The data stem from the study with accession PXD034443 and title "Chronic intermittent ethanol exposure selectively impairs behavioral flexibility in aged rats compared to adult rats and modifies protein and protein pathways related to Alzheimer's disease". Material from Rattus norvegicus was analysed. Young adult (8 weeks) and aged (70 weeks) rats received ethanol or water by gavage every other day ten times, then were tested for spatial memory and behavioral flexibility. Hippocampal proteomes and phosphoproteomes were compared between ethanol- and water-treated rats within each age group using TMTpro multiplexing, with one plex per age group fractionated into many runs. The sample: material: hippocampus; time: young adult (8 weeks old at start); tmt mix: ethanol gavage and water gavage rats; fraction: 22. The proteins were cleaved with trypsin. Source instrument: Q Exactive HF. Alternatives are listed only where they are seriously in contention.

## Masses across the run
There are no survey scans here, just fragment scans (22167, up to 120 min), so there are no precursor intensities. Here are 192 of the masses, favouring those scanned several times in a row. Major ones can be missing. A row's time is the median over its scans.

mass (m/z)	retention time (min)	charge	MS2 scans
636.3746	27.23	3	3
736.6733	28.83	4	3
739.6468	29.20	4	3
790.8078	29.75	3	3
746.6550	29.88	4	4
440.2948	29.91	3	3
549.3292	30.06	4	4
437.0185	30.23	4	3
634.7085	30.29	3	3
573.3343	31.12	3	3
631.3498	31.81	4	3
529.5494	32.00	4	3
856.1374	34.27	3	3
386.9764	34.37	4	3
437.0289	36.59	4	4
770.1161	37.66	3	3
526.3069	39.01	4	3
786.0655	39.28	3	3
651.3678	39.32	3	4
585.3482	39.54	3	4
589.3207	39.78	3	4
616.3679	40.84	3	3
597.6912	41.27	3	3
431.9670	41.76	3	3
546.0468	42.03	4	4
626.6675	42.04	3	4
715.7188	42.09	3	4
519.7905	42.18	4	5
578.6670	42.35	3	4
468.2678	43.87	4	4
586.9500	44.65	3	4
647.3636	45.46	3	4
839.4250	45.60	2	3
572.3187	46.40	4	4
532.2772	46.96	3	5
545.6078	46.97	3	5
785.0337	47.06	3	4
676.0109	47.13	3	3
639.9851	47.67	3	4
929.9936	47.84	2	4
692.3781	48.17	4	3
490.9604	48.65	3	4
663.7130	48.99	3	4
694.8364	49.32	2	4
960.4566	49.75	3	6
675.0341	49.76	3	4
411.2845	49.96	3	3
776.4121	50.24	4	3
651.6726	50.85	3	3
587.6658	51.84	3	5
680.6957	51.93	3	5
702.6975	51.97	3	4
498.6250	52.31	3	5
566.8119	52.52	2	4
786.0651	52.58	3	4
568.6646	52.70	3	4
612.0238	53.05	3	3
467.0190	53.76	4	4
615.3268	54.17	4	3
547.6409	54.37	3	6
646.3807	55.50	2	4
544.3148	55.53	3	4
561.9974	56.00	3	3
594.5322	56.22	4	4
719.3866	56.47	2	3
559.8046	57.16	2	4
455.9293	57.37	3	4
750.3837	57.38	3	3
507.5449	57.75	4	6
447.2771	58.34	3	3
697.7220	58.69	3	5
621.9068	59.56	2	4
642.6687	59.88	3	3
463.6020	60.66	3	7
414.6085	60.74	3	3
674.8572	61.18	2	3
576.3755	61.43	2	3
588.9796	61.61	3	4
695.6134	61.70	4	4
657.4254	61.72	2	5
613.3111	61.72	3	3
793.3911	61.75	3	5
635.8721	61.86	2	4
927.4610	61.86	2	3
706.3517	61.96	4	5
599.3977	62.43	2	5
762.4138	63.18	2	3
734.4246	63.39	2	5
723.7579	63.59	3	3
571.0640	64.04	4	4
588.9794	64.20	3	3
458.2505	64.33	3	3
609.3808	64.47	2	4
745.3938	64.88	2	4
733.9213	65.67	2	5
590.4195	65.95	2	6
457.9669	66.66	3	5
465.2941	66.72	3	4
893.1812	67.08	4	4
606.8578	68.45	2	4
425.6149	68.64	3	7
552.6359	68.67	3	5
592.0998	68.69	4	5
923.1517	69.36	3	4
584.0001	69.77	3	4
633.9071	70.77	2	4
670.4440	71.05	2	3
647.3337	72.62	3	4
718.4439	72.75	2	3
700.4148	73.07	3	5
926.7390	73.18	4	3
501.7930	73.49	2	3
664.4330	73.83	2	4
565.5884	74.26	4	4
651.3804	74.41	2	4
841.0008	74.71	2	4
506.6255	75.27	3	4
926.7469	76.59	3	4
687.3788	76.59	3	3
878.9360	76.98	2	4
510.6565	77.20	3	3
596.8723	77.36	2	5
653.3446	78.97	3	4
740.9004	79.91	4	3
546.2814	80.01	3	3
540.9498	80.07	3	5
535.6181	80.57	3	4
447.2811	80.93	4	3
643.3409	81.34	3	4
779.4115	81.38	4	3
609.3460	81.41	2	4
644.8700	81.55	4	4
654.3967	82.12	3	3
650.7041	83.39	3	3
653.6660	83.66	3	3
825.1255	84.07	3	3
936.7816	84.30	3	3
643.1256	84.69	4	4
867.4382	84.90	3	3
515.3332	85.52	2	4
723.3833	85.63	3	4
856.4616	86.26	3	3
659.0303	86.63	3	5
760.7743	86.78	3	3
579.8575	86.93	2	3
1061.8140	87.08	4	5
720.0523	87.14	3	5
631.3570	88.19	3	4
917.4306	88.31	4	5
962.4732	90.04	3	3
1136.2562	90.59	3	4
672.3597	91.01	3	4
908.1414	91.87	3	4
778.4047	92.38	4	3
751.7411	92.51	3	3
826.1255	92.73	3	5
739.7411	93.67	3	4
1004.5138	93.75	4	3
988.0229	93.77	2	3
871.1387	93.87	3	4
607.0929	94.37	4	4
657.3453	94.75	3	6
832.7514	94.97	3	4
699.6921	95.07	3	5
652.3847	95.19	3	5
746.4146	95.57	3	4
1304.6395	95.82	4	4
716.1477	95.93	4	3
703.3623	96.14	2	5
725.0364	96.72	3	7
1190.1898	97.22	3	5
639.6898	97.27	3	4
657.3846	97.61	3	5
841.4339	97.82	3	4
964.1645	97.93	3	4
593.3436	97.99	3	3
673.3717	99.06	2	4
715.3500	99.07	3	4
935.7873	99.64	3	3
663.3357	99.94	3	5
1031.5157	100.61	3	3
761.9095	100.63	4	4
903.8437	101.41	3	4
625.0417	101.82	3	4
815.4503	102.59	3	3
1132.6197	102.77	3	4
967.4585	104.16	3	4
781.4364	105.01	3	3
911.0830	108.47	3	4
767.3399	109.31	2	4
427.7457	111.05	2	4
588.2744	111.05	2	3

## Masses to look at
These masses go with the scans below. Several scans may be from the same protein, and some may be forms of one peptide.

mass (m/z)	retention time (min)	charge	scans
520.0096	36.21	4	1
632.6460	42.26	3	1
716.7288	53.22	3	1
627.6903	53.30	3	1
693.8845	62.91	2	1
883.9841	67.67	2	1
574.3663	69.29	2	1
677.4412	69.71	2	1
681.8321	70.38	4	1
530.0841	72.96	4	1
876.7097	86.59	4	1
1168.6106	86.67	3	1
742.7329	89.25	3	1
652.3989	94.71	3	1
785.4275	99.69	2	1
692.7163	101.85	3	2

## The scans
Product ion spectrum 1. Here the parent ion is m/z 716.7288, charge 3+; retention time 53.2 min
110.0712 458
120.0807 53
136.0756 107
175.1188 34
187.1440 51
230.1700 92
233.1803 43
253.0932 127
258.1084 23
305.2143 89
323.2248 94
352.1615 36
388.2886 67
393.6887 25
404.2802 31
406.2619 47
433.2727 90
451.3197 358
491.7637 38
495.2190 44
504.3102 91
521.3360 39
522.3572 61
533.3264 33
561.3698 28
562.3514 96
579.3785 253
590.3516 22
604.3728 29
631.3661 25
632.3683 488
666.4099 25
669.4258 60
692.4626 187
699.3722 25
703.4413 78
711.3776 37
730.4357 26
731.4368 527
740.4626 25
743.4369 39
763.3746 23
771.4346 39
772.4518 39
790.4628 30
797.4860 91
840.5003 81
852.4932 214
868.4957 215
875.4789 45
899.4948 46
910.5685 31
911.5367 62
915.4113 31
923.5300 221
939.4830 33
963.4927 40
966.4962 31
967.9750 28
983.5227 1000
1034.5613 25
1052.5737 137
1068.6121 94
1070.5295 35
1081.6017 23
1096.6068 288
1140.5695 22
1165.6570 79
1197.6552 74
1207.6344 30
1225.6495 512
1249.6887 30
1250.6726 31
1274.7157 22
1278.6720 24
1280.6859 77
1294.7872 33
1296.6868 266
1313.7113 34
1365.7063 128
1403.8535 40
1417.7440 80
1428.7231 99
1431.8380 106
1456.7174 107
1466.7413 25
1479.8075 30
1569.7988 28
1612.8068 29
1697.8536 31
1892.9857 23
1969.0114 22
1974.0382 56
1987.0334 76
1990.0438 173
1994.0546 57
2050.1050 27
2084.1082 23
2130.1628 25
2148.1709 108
Peptide candidates: {"(+304.21)-QAQVHN(+0.98)LEAC(+57.02)LQK(+304.21)": "firm, 99%"}
Source protein: Golgin subfamily A member 4 (Golga4, Q5U4E6)
Ions assigned:
| m/z | ion |
|---|---|
| 110.0712 | immonium H |
| 253.0932 | int HN(+0.98) |
| 305.2143 | tag ion |
| 352.1615 | int VHN(+0.98) |
| 433.2727 | b1 |
| 451.3197 | y1 |
| 495.2190 | int HN(+0.98)LE |
| 504.3102 | b2 |
| 561.3698 | y2-H2O |
| 562.3514 | y2-NH3 |
| 579.3785 | y2 |
| 604.3728 | a3 |
| 632.3683 | b3 |
| 692.4626 | y3 |
| 703.4413 | a4 |
| 731.4368 | b4 |
| 840.5003 | a5 |
| 852.4932 | y4 |
| 868.4957 | b5 |
| 923.5300 | y5 |
| 966.4962 | b6-NH3 |
| 983.5227 | b6 |
| 1034.5613 | y6-H2O |
| 1052.5737 | y6 |
| 1068.6121 | a7 |
| 1096.6068 | b7 |
| 1165.6570 | y7 |
| 1197.6552 | a8 |
| 1207.6344 | b8-H2O |
| 1225.6495 | b8 |
| 1278.6720 | b9-H2O |
| 1280.6859 | y8 |
| 1296.6868 | b9 |
| 1417.7440 | y9 |
| 1428.7231 | a10 |
| 1456.7174 | b10 |
| 1569.7988 | b11 |
| 1697.8536 | b12 |
| 2148.1709 | p |

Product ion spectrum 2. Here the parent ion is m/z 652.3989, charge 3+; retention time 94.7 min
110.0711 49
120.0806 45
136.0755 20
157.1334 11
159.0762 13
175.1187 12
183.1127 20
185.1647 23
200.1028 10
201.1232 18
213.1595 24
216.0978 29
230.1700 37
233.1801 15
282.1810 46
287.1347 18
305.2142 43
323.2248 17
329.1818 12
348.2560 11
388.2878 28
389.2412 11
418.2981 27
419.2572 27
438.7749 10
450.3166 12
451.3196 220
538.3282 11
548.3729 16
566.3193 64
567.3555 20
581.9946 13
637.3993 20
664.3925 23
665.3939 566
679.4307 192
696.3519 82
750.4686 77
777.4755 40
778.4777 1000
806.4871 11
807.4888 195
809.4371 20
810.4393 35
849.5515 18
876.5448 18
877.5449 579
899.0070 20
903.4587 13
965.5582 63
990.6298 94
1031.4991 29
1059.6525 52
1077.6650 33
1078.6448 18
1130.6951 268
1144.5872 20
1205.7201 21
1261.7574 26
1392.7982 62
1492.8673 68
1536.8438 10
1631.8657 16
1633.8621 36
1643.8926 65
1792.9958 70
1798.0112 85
Peptide candidates: {"(+304.21)-NFVLVLSAGALDK(+304.21)": "firm, 99%"}
Source protein: NAD(+) hydrolase SARM1 (Sarm1, D3ZUM2)
Ions assigned:
| m/z | ion |
|---|---|
| 120.0806 | immonium F |
| 159.0762 | int SA |
| 183.1127 | int LS-H2O |
| 185.1647 | int VL-CO |
| 200.1028 | int AGA |
| 201.1232 | int LS |
| 213.1595 | int VL |
| 216.0978 | int SAG |
| 287.1347 | int SAGA |
| 305.2142 | tag ion |
| 329.1818 | int LSAG |
| 419.2572 | b1 |
| 451.3196 | y1 |
| 538.3282 | a2 |
| 637.3993 | a3 |
| 665.3939 | b3 |
| 679.4307 | y3 |
| 750.4686 | y4 |
| 778.4777 | b4 |
| 807.4888 | y5 |
| 849.5515 | a5 |
| 877.5449 | b5 |
| 965.5582 | y7 |
| 990.6298 | b6 |
| 1059.6525 | b7-H2O |
| 1077.6650 | b7 |
| 1078.6448 | y8 |
| 1130.6951 | b8-H2O |
| 1205.7201 | b9 |

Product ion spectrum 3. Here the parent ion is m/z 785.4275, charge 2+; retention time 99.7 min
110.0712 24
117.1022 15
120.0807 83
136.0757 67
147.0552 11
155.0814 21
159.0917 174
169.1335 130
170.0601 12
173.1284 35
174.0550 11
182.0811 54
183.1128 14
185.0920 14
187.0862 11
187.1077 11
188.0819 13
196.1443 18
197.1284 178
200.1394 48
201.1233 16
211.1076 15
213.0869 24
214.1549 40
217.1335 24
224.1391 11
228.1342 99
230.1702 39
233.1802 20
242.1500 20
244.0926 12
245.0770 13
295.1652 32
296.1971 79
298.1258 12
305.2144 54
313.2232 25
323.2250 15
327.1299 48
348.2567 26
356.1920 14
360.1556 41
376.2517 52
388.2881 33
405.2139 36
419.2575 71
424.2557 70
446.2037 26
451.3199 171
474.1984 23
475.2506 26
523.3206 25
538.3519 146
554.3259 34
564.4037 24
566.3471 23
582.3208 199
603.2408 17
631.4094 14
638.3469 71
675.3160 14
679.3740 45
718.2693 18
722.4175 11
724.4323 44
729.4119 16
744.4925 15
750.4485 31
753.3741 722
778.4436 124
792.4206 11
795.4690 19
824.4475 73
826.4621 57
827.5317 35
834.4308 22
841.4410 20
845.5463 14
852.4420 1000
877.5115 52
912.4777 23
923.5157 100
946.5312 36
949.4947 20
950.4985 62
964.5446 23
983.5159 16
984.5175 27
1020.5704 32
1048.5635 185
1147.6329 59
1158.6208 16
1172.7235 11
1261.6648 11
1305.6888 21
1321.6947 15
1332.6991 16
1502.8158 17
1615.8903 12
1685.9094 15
Peptide candidates: {"(+304.21)-AFDDVPVVQIY": "firm, 99%"}
Source protein: Cytoplasmic linker associated protein 1 (Clasp1, F1LNQ9)
Ions assigned:
| m/z | ion |
|---|---|
| 120.0807 | immonium F |
| 136.0757 | immonium Y |
| 169.1335 | int VP-CO |
| 182.0811 | y1 |
| 197.1284 | int VP |
| 200.1394 | int VQ-CO |
| 214.1549 | int QI-CO |
| 228.1342 | int VQ |
| 242.1500 | int QI |
| 295.1652 | y2 |
| 296.1971 | int VPV |
| 305.2144 | tag ion |
| 348.2567 | a1 |
| 376.2517 | b1 |
| 405.2139 | y3-H2O |
| 424.2557 | int PVVQ |
| 523.3206 | b2 |
| 638.3469 | b3 |
| 753.3741 | b4 |
| 824.4475 | a5 |
| 834.4308 | b5-H2O |
| 852.4420 | b5 |
| 949.4947 | b6 |
| 1020.5704 | a7 |
| 1048.5635 | b7 |
| 1147.6329 | b8 |

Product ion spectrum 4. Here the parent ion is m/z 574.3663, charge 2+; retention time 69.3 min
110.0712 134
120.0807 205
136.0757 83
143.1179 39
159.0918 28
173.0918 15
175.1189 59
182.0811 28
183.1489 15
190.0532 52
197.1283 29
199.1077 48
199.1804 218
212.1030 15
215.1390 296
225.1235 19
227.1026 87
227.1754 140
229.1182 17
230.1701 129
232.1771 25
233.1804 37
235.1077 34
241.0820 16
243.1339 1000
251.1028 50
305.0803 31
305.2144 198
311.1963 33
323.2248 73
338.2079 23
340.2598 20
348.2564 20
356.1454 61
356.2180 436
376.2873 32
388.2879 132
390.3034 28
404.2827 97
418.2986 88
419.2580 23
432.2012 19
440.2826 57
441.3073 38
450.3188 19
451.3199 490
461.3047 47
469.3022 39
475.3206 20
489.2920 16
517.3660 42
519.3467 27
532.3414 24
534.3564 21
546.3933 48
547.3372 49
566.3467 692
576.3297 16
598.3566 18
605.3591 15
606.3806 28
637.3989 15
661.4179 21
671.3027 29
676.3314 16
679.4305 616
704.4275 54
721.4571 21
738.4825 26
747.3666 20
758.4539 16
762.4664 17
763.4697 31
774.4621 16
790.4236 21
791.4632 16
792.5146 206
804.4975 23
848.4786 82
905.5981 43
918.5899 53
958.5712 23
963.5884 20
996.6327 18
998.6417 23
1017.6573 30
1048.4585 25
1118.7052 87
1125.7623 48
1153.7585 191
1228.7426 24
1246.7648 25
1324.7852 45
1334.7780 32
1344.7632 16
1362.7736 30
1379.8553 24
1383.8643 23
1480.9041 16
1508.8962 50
Peptide candidates: {"ELILDIK(+304.21)": "fair, 75%", "something else": "speculative, 25%"}
Source protein: Rab3 GTPase-activating protein non-catalytic subunit (Rab3gap2, Q5U1Z0), if the peptide is right
Ions assigned:
| m/z | ion |
|---|---|
| 199.1804 | int LI-CO |
| 215.1390 | a2 |
| 225.1235 | b2-H2O |
| 227.1754 | int LI |
| 229.1182 | int LD |
| 243.1339 | b2 |
| 305.2144 | tag ion |
| 338.2079 | b3-H2O |
| 340.2598 | int LIL |
| 356.2180 | b3 |
| 441.3073 | a4 |
| 451.3199 | y1 |
| 469.3022 | b4 |
| 546.3933 | y2-H2O |
| 661.4179 | y3-H2O |
| 679.4305 | y3 |
| 792.5146 | y4 |
| 905.5981 | y5 |

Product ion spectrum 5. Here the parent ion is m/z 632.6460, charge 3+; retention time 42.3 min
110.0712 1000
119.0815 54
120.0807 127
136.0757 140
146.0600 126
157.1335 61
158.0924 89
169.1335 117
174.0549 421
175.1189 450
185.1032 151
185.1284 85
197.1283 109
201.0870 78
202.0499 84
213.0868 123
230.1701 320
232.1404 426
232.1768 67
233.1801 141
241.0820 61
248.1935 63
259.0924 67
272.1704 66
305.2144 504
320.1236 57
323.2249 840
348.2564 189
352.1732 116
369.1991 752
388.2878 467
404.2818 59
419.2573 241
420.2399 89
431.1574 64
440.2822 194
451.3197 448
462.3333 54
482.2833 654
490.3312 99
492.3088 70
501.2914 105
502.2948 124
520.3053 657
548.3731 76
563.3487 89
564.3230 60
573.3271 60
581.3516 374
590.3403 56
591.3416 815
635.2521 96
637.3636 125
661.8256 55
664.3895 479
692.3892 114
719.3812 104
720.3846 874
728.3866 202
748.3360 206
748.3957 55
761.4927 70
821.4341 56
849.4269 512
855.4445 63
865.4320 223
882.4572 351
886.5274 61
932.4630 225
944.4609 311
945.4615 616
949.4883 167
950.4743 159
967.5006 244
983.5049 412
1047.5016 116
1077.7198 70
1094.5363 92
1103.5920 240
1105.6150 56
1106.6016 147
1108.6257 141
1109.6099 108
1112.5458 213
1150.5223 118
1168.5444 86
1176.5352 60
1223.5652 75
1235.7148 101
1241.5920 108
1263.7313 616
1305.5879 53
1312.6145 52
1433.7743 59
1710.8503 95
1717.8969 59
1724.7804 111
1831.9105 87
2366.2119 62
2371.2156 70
Peptide candidates: {"(+304.21)-NTAEETW(+31.99)M(+15.99)VIHGR": "good, 90%"}
Source protein: Cytochrome b5 type B (Cyb5b, P04166)
Ions assigned:
| m/z | ion |
|---|---|
| 110.0712 | immonium H |
| 158.0924 | y1-NH3 |
| 175.1189 | y1 |
| 185.1032 | y3++ |
| 201.0870 | int AE |
| 232.1404 | y2 |
| 241.0820 | int EE-H2O |
| 259.0924 | int EE |
| 305.2144 | tag ion |
| 320.1236 | int TW(+31.99) |
| 352.1732 | y3-NH3 |
| 369.1991 | y3 |
| 419.2573 | b1 |
| 482.2833 | y4 |
| 492.3088 | a2 |
| 502.2948 | b2-H2O |
| 520.3053 | b2 |
| 563.3487 | a3 |
| 564.3230 | y5-NH3 |
| 573.3271 | b3-H2O |
| 581.3516 | y5 |
| 591.3416 | b3 |
| 664.3895 | y6-CH4SO |
| 692.3892 | a4 |
| 720.3846 | b4 |
| 728.3866 | y6 |
| 821.4341 | a5 |
| 849.4269 | b5 |
| 882.4572 | y7-CH4SO |
| 932.4630 | b6-H2O |
| 950.4743 | b6 |
| 983.5049 | y8-CH4SO |
| 1047.5016 | y8 |
| 1112.5458 | y9-CH4SO |
| 1150.5223 | b7-H2O |
| 1168.5444 | b7 |
| 1176.5352 | y9 |
| 1241.5920 | y10-CH4SO |
| 1305.5879 | y10 |

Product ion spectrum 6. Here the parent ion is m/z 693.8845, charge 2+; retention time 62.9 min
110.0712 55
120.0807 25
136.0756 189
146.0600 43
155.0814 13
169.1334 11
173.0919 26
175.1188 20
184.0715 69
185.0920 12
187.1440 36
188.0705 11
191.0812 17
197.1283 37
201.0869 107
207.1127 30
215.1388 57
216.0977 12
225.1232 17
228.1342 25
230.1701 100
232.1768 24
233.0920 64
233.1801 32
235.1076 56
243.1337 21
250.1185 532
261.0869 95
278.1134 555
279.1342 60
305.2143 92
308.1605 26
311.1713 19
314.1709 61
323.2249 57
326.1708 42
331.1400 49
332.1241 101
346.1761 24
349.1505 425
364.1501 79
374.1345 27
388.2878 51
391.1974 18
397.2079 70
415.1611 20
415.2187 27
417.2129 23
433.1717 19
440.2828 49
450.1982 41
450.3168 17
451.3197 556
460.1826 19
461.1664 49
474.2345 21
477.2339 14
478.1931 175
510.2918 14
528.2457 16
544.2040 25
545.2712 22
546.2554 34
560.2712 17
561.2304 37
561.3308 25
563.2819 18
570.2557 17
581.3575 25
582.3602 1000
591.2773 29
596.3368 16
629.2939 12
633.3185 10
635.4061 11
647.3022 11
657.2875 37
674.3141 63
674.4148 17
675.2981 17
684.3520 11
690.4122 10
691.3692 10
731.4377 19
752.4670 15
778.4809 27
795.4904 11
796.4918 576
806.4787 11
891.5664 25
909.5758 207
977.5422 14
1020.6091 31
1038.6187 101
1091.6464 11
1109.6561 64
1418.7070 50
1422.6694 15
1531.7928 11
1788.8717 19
Peptide candidates: {"NYAELTIMK(+304.21)": "firm, 99%"}
Source protein: Cytoplasmic linker associated protein 1 (Clasp1, F1LNQ9)
Ions assigned:
| m/z | ion |
|---|---|
| 136.0756 | immonium Y |
| 173.0919 | int AE-CO |
| 187.1440 | int LT-CO |
| 197.1283 | int LT-H2O |
| 201.0869 | int AE |
| 207.1127 | int YA-CO |
| 215.1388 | int LT |
| 225.1232 | int EL-H2O |
| 235.1076 | int YA |
| 243.1337 | int EL |
| 250.1185 | a2 |
| 261.0869 | b2-NH3 |
| 278.1134 | b2 |
| 305.2143 | tag ion |
| 314.1709 | int AEL |
| 331.1400 | b3-H2O |
| 332.1241 | b3-NH3 |
| 349.1505 | b3 |
| 364.1501 | int YAE |
| 415.2187 | int AELT |
| 450.1982 | a4 |
| 451.3197 | y1 |
| 460.1826 | b4-H2O |
| 461.1664 | b4-NH3 |
| 477.2339 | int YAEL |
| 478.1931 | b4 |
| 563.2819 | a5 |
| 582.3602 | y2 |
| 591.2773 | b5 |
| 674.3141 | b6-H2O |
| 675.2981 | b6-NH3 |
| 778.4809 | y4-H2O |
| 796.4918 | y4 |
| 891.5664 | y5-H2O |
| 909.5758 | y5 |
| 1020.6091 | y6-H2O |
| 1038.6187 | y6 |
| 1091.6464 | y7-H2O |
| 1109.6561 | y7 |

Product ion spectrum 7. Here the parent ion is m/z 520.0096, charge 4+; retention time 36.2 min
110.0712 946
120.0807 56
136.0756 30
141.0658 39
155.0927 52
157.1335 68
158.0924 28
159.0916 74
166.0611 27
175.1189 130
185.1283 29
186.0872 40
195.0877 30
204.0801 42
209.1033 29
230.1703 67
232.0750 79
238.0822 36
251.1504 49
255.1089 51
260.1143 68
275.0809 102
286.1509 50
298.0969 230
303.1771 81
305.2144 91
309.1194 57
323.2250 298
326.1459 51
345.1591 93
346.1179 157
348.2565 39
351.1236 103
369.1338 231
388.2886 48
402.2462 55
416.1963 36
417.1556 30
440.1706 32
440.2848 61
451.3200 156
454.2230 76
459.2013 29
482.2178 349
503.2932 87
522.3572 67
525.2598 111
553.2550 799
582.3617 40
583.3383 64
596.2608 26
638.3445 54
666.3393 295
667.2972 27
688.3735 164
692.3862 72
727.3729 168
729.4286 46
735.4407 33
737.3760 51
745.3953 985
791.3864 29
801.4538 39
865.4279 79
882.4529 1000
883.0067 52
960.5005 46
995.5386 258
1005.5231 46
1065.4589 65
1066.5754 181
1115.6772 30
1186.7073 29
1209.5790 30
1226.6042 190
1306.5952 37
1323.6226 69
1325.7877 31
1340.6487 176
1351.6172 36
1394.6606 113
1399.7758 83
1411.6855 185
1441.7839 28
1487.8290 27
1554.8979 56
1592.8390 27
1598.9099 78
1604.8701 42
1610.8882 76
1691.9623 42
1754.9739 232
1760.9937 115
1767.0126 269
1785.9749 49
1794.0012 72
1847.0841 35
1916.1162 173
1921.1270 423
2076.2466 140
Peptide candidates: {"HC(+57.02)ALALANC(+57.02)ALHGGQTVQR": "firm, 99%"}
Source protein: NAD(+) hydrolase SARM1 (Sarm1, D3ZUM2)
Ions assigned:
| m/z | ion |
|---|---|
| 110.0712 | immonium H |
| 157.1335 | int AL-CO |
| 158.0924 | y1-NH3 |
| 175.1189 | y1 |
| 185.1283 | int AL |
| 186.0872 | int AN |
| 195.0877 | int HG |
| 204.0801 | int C(+57.02)A-CO |
| 232.0750 | int C(+57.02)A |
| 251.1504 | int LH |
| 275.0809 | int NC(+57.02) |
| 286.1509 | y2-NH3 |
| 298.0969 | b2 |
| 303.1771 | y2 |
| 345.1591 | int C(+57.02)AL |
| 346.1179 | int ANC(+57.02) |
| 351.1236 | b3-H2O |
| 369.1338 | b3 |
| 402.2462 | y3 |
| 416.1963 | int C(+57.02)ALA |
| 417.1556 | int ANC(+57.02)A |
| 454.2230 | a4 |
| 459.2013 | int LANC(+57.02) |
| 482.2178 | b4 |
| 503.2932 | y4 |
| 525.2598 | a5 |
| 553.2550 | b5 |
| 638.3445 | a6 |
| 666.3393 | b6 |
| 688.3735 | y6 |
| 737.3760 | b7 |
| 745.3953 | y7 |
| 865.4279 | y8-NH3 |
| 882.4529 | y8 |
| 995.5386 | y9 |
| 1065.4589 | b10-NH3 |
| 1066.5754 | y10 |
| 1209.5790 | y11-NH3 |
| 1226.6042 | y11 |
| 1323.6226 | y12-NH3 |
| 1340.6487 | y12 |
| 1394.6606 | y13-NH3 |
| 1411.6855 | y13 |

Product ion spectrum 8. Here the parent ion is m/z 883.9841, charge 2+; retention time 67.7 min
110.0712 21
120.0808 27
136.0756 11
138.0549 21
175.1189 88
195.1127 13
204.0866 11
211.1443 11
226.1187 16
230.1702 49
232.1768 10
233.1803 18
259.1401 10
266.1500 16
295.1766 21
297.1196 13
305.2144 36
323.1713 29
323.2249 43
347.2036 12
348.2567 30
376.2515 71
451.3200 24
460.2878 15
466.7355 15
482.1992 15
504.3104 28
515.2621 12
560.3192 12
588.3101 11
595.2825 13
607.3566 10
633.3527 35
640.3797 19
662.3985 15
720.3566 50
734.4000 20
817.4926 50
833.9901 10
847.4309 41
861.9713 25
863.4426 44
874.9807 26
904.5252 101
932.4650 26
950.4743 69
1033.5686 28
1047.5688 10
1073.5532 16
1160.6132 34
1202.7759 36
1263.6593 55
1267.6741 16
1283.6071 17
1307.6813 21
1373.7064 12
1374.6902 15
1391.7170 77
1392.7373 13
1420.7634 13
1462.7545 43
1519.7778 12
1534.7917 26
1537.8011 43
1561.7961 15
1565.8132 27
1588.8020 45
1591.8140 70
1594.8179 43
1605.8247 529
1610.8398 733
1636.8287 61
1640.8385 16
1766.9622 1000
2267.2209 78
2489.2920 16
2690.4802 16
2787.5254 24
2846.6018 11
Peptide candidates: {"(+304.21)-AQETESPLFLATR": "firm, 99%"}
Source protein: Exportin-4 (Xpo4, A0ABK0LER7)
Ions assigned:
| m/z | ion |
|---|---|
| 120.0808 | immonium F |
| 175.1189 | y1 |
| 259.1401 | y2-NH3 |
| 305.2144 | tag ion |
| 347.2036 | y3 |
| 348.2567 | a1 |
| 376.2515 | b1 |
| 460.2878 | y4 |
| 504.3104 | b2 |
| 607.3566 | y5 |
| 633.3527 | b3 |
| 734.4000 | b4 |
| 817.4926 | y7 |
| 863.4426 | b5 |
| 874.9807 | p-H2O++ |
| 904.5252 | y8 |
| 932.4650 | b6-H2O |
| 950.4743 | b6 |
| 1033.5686 | y9 |
| 1160.6132 | b8 |
| 1263.6593 | y11 |
| 1307.6813 | b9 |
| 1373.7064 | y12-H2O |
| 1374.6902 | y12-NH3 |
| 1391.7170 | y12 |
| 1420.7634 | b10 |
| 1766.9622 | p |

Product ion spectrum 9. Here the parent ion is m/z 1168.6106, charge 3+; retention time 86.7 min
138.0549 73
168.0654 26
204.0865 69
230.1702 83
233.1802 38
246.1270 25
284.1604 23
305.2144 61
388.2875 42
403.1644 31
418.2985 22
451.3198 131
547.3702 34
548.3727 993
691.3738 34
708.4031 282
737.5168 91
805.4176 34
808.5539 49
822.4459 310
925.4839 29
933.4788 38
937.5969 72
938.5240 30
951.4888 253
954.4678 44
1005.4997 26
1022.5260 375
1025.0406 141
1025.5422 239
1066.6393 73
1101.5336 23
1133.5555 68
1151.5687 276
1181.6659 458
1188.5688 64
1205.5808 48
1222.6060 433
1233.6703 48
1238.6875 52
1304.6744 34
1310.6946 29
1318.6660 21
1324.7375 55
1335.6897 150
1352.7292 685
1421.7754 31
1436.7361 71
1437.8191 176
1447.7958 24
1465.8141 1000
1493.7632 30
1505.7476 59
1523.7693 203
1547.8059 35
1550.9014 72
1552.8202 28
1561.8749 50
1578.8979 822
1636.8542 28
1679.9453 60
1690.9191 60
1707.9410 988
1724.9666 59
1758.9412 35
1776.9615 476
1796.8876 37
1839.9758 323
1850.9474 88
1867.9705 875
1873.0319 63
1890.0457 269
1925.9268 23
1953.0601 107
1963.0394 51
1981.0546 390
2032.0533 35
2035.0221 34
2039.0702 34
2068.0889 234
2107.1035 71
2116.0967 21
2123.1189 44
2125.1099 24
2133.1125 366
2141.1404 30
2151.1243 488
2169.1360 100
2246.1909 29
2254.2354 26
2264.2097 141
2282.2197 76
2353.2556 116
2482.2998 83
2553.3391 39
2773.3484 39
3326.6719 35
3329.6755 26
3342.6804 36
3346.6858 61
Peptide candidates: {"(+304.21)-K(+304.21)AEEDGNLLEC(+57.02)ISTLAEAENC(+57.02)PK(+304.21)": "firm, 99%"}
Source protein: PNMA family member 8B (Pnma8b, D3ZQN3)
Ions assigned:
| m/z | ion |
|---|---|
| 305.2144 | tag ion |
| 403.1644 | int LEC(+57.02) |
| 451.3198 | y1 |
| 548.3727 | y2 |
| 691.3738 | y3-NH3 |
| 708.4031 | y3 |
| 737.5168 | b1 |
| 805.4176 | y4-NH3 |
| 808.5539 | b2 |
| 822.4459 | y4 |
| 925.4839 | b11-H2O++ |
| 933.4788 | y5-H2O |
| 937.5969 | b3 |
| 951.4888 | y5 |
| 954.4678 | y14-H2O++ |
| 1005.4997 | y6-NH3 |
| 1022.5260 | y6 |
| 1025.5422 | b13-H2O++ |
| 1066.6393 | b4 |
| 1151.5687 | y7 |
| 1181.6659 | b5 |
| 1205.5808 | y8-NH3 |
| 1222.6060 | y8 |
| 1238.6875 | b6 |
| 1318.6660 | y9-NH3 |
| 1324.7375 | a7 |
| 1335.6897 | y9 |
| 1352.7292 | b7 |
| 1436.7361 | y10 |
| 1437.8191 | a8 |
| 1447.7958 | b8-H2O |
| 1465.8141 | b8 |
| 1505.7476 | y11-H2O |
| 1523.7693 | y11 |
| 1550.9014 | a9 |
| 1561.8749 | b9-NH3 |
| 1578.8979 | b9 |
| 1636.8542 | y12 |
| 1679.9453 | a10 |
| 1690.9191 | b10-NH3 |
| 1707.9410 | b10 |
| 1796.8876 | y13 |
| 1839.9758 | a11 |
| 1850.9474 | b11-NH3 |
| 1867.9705 | b11 |
| 1925.9268 | y14 |
| 1953.0601 | a12 |
| 1963.0394 | b12-H2O |
| 1981.0546 | b12 |
| 2068.0889 | b13 |
| 2141.1404 | a14 |
| 2151.1243 | b14-H2O |
| 2169.1360 | b14 |
| 2254.2354 | a15 |
| 2264.2097 | b15-H2O |
| 2282.2197 | b15 |
| 2353.2556 | b16 |
| 2482.2998 | b17 |
| 2553.3391 | b18 |

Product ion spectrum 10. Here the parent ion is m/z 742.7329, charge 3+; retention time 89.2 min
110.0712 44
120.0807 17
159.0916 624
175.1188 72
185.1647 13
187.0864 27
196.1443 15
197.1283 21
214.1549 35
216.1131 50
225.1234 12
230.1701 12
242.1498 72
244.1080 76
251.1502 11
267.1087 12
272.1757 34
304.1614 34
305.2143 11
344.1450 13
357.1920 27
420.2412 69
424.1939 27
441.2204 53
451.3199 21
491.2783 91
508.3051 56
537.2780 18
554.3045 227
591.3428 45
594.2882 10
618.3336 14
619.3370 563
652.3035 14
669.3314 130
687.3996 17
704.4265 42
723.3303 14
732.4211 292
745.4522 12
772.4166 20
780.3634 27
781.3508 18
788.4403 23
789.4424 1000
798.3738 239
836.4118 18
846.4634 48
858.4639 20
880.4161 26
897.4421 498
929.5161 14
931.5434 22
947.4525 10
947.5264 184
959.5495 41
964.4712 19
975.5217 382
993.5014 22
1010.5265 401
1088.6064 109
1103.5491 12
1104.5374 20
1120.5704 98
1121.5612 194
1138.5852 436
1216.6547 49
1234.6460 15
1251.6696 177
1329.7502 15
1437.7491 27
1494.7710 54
Peptide candidates: {"(+304.21)-DAQIGWIQIVEDLHER": "firm, 99%"}
Source protein: Rab3 GTPase-activating protein non-catalytic subunit (Rab3gap2, Q5U1Z0)
Ions assigned:
| m/z | ion |
|---|---|
| 110.0712 | immonium H |
| 159.0916 | immonium W |
| 175.1188 | y1 |
| 214.1549 | int QI-CO |
| 216.1131 | int GW-CO |
| 242.1498 | int QI |
| 244.1080 | int GW |
| 251.1502 | int LH |
| 267.1087 | int HE |
| 304.1614 | y2 |
| 305.2143 | tag ion |
| 344.1450 | int VED |
| 357.1920 | int IGW |
| 420.2412 | b1 |
| 424.1939 | y3-NH3 |
| 441.2204 | y3 |
| 491.2783 | b2 |
| 537.2780 | y4-NH3 |
| 554.3045 | y4 |
| 591.3428 | a3 |
| 619.3370 | b3 |
| 652.3035 | y5-NH3 |
| 669.3314 | y5 |
| 704.4265 | a4 |
| 732.4211 | b4 |
| 772.4166 | b5-NH3 |
| 780.3634 | y6-H2O |
| 781.3508 | y6-NH3 |
| 789.4424 | b5 |
| 798.3738 | y6 |
| 880.4161 | y7-NH3 |
| 897.4421 | y7 |
| 947.5264 | a6 |
| 975.5217 | b6 |
| 993.5014 | y8-NH3 |
| 1010.5265 | y8 |
| 1088.6064 | b7 |
| 1120.5704 | y9-H2O |
| 1121.5612 | y9-NH3 |
| 1138.5852 | y9 |
| 1216.6547 | b8 |
| 1234.6460 | y10-NH3 |
| 1251.6696 | y10 |
| 1329.7502 | b9 |
| 1437.7491 | y11 |
| 1494.7710 | y12 |

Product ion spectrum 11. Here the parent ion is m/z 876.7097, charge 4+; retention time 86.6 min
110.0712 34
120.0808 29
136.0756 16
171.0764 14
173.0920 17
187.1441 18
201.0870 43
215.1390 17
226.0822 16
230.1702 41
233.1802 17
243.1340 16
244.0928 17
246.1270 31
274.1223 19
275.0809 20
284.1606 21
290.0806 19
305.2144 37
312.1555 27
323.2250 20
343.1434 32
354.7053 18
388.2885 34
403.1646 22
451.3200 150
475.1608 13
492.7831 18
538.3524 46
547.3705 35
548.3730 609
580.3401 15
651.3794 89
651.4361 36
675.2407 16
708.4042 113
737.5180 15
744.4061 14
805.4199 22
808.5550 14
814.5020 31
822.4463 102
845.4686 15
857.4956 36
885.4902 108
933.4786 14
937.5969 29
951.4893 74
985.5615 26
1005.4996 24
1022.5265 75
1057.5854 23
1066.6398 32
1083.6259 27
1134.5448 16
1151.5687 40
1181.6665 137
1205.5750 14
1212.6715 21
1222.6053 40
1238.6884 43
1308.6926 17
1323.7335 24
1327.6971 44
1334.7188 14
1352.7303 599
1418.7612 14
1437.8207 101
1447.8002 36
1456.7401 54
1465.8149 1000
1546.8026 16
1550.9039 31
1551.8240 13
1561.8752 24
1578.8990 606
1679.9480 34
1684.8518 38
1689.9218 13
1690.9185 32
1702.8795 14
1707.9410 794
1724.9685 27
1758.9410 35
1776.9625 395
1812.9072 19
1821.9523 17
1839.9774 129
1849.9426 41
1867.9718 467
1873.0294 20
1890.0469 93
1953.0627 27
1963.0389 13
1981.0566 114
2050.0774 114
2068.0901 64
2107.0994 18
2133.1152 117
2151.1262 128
Same neutral mass as scan 9, at another charge and at about the same time. Recurring here: that scan's y1, y2, y3, y4, y5, y6, y7 and y8.
Peptide candidates: {"(+304.21)-K(+304.21)AEEDGNLLEC(+57.02)ISTLAEAENC(+57.02)PK(+304.21)": "firm, 99%"}
Source protein: PNMA family member 8B (Pnma8b, D3ZQN3)
Ions assigned:
| m/z | ion |
|---|---|
| 173.0920 | int AE-CO |
| 187.1441 | int TL-CO |
| 201.0870 | int AE |
| 215.1390 | int TL |
| 226.0822 | int EN-H2O |
| 243.1340 | int LE |
| 244.0928 | int EN |
| 246.1270 | int C(+57.02)I-CO |
| 274.1223 | int C(+57.02)I |
| 275.0809 | int NC(+57.02) |
| 290.0806 | int EC(+57.02) |
| 305.2144 | tag ion |
| 354.7053 | y3++ |
| 403.1646 | int LEC(+57.02) |
| 451.3200 | y1 |
| 475.1608 | int AENC(+57.02) |
| 548.3730 | y2 |
| 708.4042 | y3 |
| 737.5180 | b1 |
| 805.4199 | y4-NH3 |
| 808.5550 | b2 |
| 822.4463 | y4 |
| 845.4686 | b10-H2O++ |
| 933.4786 | y5-H2O |
| 937.5969 | b3 |
| 951.4893 | y5 |
| 1005.4996 | y6-NH3 |
| 1022.5265 | y6 |
| 1066.6398 | b4 |
| 1134.5448 | y7-NH3 |
| 1151.5687 | y7 |
| 1181.6665 | b5 |
| 1205.5750 | y8-NH3 |
| 1222.6053 | y8 |
| 1238.6884 | b6 |
| 1334.7188 | b7-H2O |
| 1352.7303 | b7 |
| 1437.8207 | a8 |
| 1447.8002 | b8-H2O |
| 1465.8149 | b8 |
| 1550.9039 | a9 |
| 1561.8752 | b9-NH3 |
| 1578.8990 | b9 |
| 1679.9480 | a10 |
| 1689.9218 | b10-H2O |
| 1690.9185 | b10-NH3 |
| 1707.9410 | b10 |
| 1839.9774 | a11 |
| 1867.9718 | b11 |
| 1953.0627 | a12 |
| 1963.0389 | b12-H2O |
| 1981.0566 | b12 |
| 2050.0774 | b13-H2O |
| 2068.0901 | b13 |
| 2151.1262 | b14-H2O |

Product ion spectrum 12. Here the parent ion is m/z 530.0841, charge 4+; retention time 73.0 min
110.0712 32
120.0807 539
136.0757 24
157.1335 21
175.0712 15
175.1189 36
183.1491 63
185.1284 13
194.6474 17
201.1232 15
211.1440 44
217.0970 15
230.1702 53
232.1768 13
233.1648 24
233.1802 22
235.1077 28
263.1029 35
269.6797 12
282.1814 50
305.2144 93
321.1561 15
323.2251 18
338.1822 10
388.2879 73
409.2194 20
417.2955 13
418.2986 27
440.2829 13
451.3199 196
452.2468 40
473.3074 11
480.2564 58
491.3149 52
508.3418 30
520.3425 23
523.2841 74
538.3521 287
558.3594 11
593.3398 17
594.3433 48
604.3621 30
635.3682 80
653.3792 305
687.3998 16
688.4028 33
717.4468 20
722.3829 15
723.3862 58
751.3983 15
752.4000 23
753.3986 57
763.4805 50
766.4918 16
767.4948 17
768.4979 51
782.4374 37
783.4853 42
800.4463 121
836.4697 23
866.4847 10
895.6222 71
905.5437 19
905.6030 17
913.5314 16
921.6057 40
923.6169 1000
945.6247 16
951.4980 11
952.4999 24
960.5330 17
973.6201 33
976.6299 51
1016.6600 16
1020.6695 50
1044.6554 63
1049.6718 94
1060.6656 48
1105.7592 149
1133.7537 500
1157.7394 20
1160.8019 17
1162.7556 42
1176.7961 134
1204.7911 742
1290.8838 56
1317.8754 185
Peptide candidates: {"(+304.21)-SVK(+304.21)PLALFDSK(+304.21)": "firm, 99%"}
Source protein: Rab3 GTPase-activating protein non-catalytic subunit (Rab3gap2, Q5U1Z0)
Ions assigned:
| m/z | ion |
|---|---|
| 120.0807 | immonium F |
| 157.1335 | int LA-CO |
| 183.1491 | int PL-CO |
| 185.1284 | int LA |
| 211.1440 | int PL |
| 235.1077 | int FD-CO |
| 263.1029 | int FD |
| 269.6797 | y2++ |
| 282.1814 | int PLA |
| 305.2144 | tag ion |
| 451.3199 | y1 |
| 473.3074 | b2-H2O |
| 491.3149 | b2 |
| 520.3425 | y2-H2O |
| 538.3521 | y2 |
| 635.3682 | y3-H2O |
| 653.3792 | y3 |
| 782.4374 | y4-H2O |
| 800.4463 | y4 |
| 895.6222 | a3 |
| 905.6030 | b3-H2O |
| 913.5314 | y5 |
| 923.6169 | b3 |
| 1020.6695 | b4 |
| 1105.7592 | a5 |
| 1133.7537 | b5 |
| 1176.7961 | a6 |
| 1204.7911 | b6 |
| 1317.8754 | b7 |
Probably co-isolated: (+304.21)-M(+15.99)ALDIEIAAYR (3+, m/z 529.29): y1 175.1189, y2 338.1822, y3 409.2194, y4 480.2564, b2 523.2841, y5 593.3398, y6 722.3829, b4 751.3983

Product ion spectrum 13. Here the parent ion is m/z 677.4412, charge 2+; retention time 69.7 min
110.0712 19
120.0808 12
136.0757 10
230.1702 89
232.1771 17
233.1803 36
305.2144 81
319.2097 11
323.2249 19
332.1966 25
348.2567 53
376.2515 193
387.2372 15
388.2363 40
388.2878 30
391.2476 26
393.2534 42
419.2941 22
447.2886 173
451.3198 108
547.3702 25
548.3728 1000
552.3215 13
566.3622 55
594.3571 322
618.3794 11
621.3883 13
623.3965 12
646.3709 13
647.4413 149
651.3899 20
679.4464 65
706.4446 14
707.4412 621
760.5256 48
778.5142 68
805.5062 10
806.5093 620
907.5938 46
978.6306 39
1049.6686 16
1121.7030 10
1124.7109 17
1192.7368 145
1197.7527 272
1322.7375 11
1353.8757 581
Peptide candidates: {"(+304.21)-AAFLVPK(+304.21)": "firm, 99%"}
Source protein: a variant or close relative of Rab3 GTPase-activating protein non-catalytic subunit (Rab3gap2, Q5U1Z0)
Ions assigned:
| m/z | ion |
|---|---|
| 120.0808 | immonium F |
| 305.2144 | tag ion |
| 332.1966 | int AFL |
| 348.2567 | a1 |
| 376.2515 | b1 |
| 419.2941 | a2 |
| 447.2886 | b2 |
| 451.3198 | y1 |
| 548.3728 | y2 |
| 566.3622 | a3 |
| 594.3571 | b3 |
| 647.4413 | y3 |
| 679.4464 | a4 |
| 707.4412 | b4 |
| 760.5256 | y4 |
| 778.5142 | a5 |
| 806.5093 | b5 |
| 907.5938 | y5 |
| 978.6306 | y6 |
| 1353.8757 | p |

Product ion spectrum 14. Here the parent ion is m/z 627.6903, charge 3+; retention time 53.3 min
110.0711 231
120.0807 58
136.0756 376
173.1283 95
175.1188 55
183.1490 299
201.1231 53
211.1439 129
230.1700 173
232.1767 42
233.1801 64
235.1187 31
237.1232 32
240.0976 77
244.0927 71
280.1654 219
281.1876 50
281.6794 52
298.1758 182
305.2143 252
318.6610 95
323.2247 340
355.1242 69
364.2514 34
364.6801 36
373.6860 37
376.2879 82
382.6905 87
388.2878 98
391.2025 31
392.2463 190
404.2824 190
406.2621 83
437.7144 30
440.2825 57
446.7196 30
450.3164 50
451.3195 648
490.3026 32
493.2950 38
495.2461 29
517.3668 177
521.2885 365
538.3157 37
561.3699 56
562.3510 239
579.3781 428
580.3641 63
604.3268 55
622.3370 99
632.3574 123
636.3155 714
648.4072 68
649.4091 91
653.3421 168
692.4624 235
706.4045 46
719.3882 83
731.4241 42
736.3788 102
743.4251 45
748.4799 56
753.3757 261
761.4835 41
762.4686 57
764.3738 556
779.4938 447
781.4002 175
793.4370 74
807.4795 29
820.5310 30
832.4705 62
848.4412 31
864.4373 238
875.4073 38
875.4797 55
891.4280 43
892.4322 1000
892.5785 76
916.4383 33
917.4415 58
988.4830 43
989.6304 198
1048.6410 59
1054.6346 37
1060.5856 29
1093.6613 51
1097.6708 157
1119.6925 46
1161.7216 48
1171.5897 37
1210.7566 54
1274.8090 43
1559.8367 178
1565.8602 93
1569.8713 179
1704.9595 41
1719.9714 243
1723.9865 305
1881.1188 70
Peptide candidates: {"(+304.21)-SEDQQPLSLQK(+304.21)": "firm, 99%"}
Source protein: Kinase suppressor of ras 2 (Ksr2, M0RBD3)
Ions assigned:
| m/z | ion |
|---|---|
| 173.1283 | int LS-CO |
| 183.1490 | int PL-CO |
| 201.1231 | int LS |
| 211.1439 | int PL |
| 244.0927 | int DQ |
| 280.1654 | int PLS-H2O |
| 281.6794 | y2-NH3++ |
| 298.1758 | int PLS |
| 305.2143 | tag ion |
| 364.2514 | a1 |
| 392.2463 | b1 |
| 451.3195 | y1 |
| 493.2950 | a2 |
| 521.2885 | b2 |
| 561.3699 | y2-H2O |
| 562.3510 | y2-NH3 |
| 579.3781 | y2 |
| 636.3155 | b3 |
| 692.4624 | y3 |
| 736.3788 | a4 |
| 761.4835 | y4-H2O |
| 762.4686 | y4-NH3 |
| 764.3738 | b4 |
| 779.4938 | y4 |
| 864.4373 | a5 |
| 875.4073 | b5-NH3 |
| 892.4322 | b5 |
| 892.5785 | y5 |
| 989.6304 | y6 |
| 1171.5897 | b8-H2O |
Probably co-isolated: (+304.21)-EGDLIVEVNK(+304.21)R (3+, m/z 627.37): y1 175.1188, b4 719.3882, y4 820.5310, b5 832.4705, y6 1048.6410, b7 1060.5856, y7 1161.7216, y8 1274.8090

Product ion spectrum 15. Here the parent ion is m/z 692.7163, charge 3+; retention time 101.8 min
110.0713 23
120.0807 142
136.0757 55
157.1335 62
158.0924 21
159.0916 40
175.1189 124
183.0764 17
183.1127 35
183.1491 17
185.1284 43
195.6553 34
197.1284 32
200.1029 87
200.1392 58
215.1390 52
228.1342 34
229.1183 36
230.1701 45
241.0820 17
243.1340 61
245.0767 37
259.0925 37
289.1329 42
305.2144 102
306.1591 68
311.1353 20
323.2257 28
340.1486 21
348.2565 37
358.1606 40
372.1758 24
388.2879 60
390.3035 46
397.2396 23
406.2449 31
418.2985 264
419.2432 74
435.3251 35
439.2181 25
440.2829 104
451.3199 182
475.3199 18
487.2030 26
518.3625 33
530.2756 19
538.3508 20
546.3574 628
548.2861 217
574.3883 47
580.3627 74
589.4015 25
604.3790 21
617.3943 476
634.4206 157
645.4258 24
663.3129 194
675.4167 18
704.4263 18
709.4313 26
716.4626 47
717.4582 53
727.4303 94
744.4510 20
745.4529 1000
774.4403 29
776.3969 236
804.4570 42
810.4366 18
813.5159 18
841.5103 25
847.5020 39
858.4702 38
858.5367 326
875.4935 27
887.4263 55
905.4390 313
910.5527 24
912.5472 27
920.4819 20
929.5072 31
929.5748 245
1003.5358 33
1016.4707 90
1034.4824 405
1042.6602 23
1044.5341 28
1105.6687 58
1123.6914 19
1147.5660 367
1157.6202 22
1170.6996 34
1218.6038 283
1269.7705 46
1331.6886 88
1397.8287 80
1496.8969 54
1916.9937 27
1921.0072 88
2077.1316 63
Peptide candidates: {"(+304.21)-IQAQLALEELDEIMR": "firm, 99%"}
Source protein: Transport and golgi organization 6 homolog (Tango6, A0ABK0L9E8)
Ions assigned:
| m/z | ion |
|---|---|
| 157.1335 | int LA-CO |
| 158.0924 | y1-NH3 |
| 175.1189 | y1 |
| 185.1284 | int LA |
| 200.1029 | int QA |
| 215.1390 | int LE-CO |
| 229.1183 | int LD |
| 241.0820 | int EE-H2O |
| 243.1340 | int LE |
| 245.0767 | int DE |
| 259.0925 | int EE |
| 289.1329 | y2-NH3 |
| 305.2144 | tag ion |
| 306.1591 | y2 |
| 340.1486 | int ELD-H2O |
| 358.1606 | int ELD |
| 372.1758 | int LEE |
| 390.3035 | a1 |
| 418.2985 | b1 |
| 419.2432 | y3 |
| 487.2030 | int EELD |
| 518.3625 | a2 |
| 530.2756 | y4-H2O |
| 546.3574 | b2 |
| 548.2861 | y4 |
| 589.4015 | a3 |
| 617.3943 | b3 |
| 663.3129 | y5 |
| 717.4582 | a4 |
| 745.4529 | b4 |
| 776.3969 | y6 |
| 841.5103 | b5-NH3 |
| 858.5367 | b5 |
| 887.4263 | y7-H2O |
| 905.4390 | y7 |
| 912.5472 | b6-NH3 |
| 929.5748 | b6 |
| 1016.4707 | y8-H2O |
| 1034.4824 | y8 |
| 1042.6602 | b7 |
| 1147.5660 | y9 |
| 1218.6038 | y10 |
| 1331.6886 | y11 |

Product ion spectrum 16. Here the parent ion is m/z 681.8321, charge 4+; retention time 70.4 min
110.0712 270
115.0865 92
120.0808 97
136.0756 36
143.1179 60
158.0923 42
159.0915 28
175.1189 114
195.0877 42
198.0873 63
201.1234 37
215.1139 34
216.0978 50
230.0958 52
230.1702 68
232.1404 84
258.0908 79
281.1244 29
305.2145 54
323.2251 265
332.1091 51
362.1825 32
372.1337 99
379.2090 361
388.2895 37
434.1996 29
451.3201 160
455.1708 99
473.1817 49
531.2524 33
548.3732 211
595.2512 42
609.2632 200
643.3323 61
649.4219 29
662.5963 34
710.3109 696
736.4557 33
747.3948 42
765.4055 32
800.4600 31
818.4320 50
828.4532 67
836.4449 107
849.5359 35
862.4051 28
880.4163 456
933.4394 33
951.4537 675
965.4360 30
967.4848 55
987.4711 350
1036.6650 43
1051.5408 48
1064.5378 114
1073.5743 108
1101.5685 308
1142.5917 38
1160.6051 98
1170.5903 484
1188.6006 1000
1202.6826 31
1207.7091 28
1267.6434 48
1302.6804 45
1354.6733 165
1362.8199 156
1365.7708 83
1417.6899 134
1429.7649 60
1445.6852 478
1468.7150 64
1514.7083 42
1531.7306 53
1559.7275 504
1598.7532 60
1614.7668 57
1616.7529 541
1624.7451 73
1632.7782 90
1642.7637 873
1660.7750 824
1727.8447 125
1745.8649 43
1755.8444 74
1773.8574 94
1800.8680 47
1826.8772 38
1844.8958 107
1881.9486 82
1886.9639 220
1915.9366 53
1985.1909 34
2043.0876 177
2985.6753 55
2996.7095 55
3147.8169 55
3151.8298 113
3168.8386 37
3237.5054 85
Peptide candidates: {"(+304.21)-HGESIC(+57.02)LSPC(+57.02)NTLAAVTDDFGR": "firm, 99%"}
Source protein: Rab3 GTPase-activating protein non-catalytic subunit (Rab3gap2, Q5U1Z0)
Ions assigned:
| m/z | ion |
|---|---|
| 110.0712 | immonium H |
| 120.0808 | immonium F |
| 158.0923 | y1-NH3 |
| 175.1189 | y1 |
| 198.0873 | int NT-H2O |
| 201.1234 | int SI |
| 215.1139 | y2-NH3 |
| 216.0978 | int NT |
| 230.0958 | int PC(+57.02)-CO |
| 232.1404 | y2 |
| 258.0908 | int PC(+57.02) |
| 305.2145 | tag ion |
| 332.1091 | int TDD |
| 362.1825 | y3-NH3 |
| 372.1337 | int PC(+57.02)N |
| 379.2090 | y3 |
| 473.1817 | int PC(+57.02)NT |
| 609.2632 | y5 |
| 643.3323 | b9++ |
| 710.3109 | y6 |
| 800.4600 | a5 |
| 828.4532 | b5 |
| 862.4051 | y8-H2O |
| 880.4163 | y8 |
| 933.4394 | y9-H2O |
| 951.4537 | y9 |
| 1064.5378 | y10 |
| 1073.5743 | a7 |
| 1101.5685 | b7 |
| 1160.6051 | a8 |
| 1170.5903 | b8-H2O |
| 1188.6006 | b8 |
| 1267.6434 | b9-H2O |
| 1417.6899 | a10 |
| 1445.6852 | b10 |
| 1531.7306 | a11 |
| 1559.7275 | b11 |
| 1632.7782 | a12 |
| 1642.7637 | b12-H2O |
| 1660.7750 | b12 |
| 1745.8649 | a13 |
| 1755.8444 | b13-H2O |
| 1773.8574 | b13 |
| 1826.8772 | b14-H2O |
| 1844.8958 | b14 |
| 1915.9366 | b15 |

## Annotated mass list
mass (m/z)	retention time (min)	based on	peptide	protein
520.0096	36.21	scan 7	HC(+57.02)ALALANC(+57.02)ALHGGQTVQR	Sarm1
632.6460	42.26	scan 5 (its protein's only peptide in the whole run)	(+304.21)-NTAEETW(+31.99)M(+15.99)VIHGR	Cyb5b (rests on one peptide)
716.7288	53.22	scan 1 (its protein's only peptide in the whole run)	(+304.21)-QAQVHN(+0.98)LEAC(+57.02)LQK(+304.21)	Golga4 (rests on one peptide)
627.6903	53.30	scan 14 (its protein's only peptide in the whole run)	(+304.21)-SEDQQPLSLQK(+304.21)	Ksr2 (rests on one peptide)
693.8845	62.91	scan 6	NYAELTIMK(+304.21)	Clasp1
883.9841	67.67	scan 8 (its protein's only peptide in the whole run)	(+304.21)-AQETESPLFLATR	Xpo4 (rests on one peptide)
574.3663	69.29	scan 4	ELILDIK(+304.21) (uncertain)	Rab3gap2, if the peptide is right
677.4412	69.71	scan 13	(+304.21)-AAFLVPK(+304.21)	a variant or close relative of Rab3gap2
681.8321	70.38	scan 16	(+304.21)-HGESIC(+57.02)LSPC(+57.02)NTLAAVTDDFGR	Rab3gap2
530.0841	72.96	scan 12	(+304.21)-SVK(+304.21)PLALFDSK(+304.21)	Rab3gap2
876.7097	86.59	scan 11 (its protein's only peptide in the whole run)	(+304.21)-K(+304.21)AEEDGNLLEC(+57.02)ISTLAEAENC(+57.02)PK(+304.21)	Pnma8b (rests on one peptide)
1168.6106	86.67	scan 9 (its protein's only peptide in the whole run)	(+304.21)-K(+304.21)AEEDGNLLEC(+57.02)ISTLAEAENC(+57.02)PK(+304.21)	Pnma8b (rests on one peptide)
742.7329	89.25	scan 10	(+304.21)-DAQIGWIQIVEDLHER	Rab3gap2
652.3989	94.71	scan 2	(+304.21)-NFVLVLSAGALDK(+304.21)	Sarm1
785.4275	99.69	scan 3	(+304.21)-AFDDVPVVQIY	Clasp1
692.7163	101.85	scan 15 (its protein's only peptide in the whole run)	(+304.21)-IQAQLALEELDEIMR	Tango6 (rests on one peptide)

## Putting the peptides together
- Scans 2 and 7: 2 peptides of NAD(+) hydrolase SARM1 (Sarm1, D3ZUM2). These scans cover residues 225-243 and 616-628 of its 724 residues.
- Scans 3 and 6: 2 peptides of Cytoplasmic linker associated protein 1 (Clasp1, F1LNQ9). These scans cover residues 305-315 and 1423-1431 of its 1578 residues.
- Scans 10, 12, 13 and 16: 4 peptides of Rab3 GTPase-activating protein non-catalytic subunit (Rab3gap2, Q5U1Z0) or of its close relatives. Scan 4 may belong here too.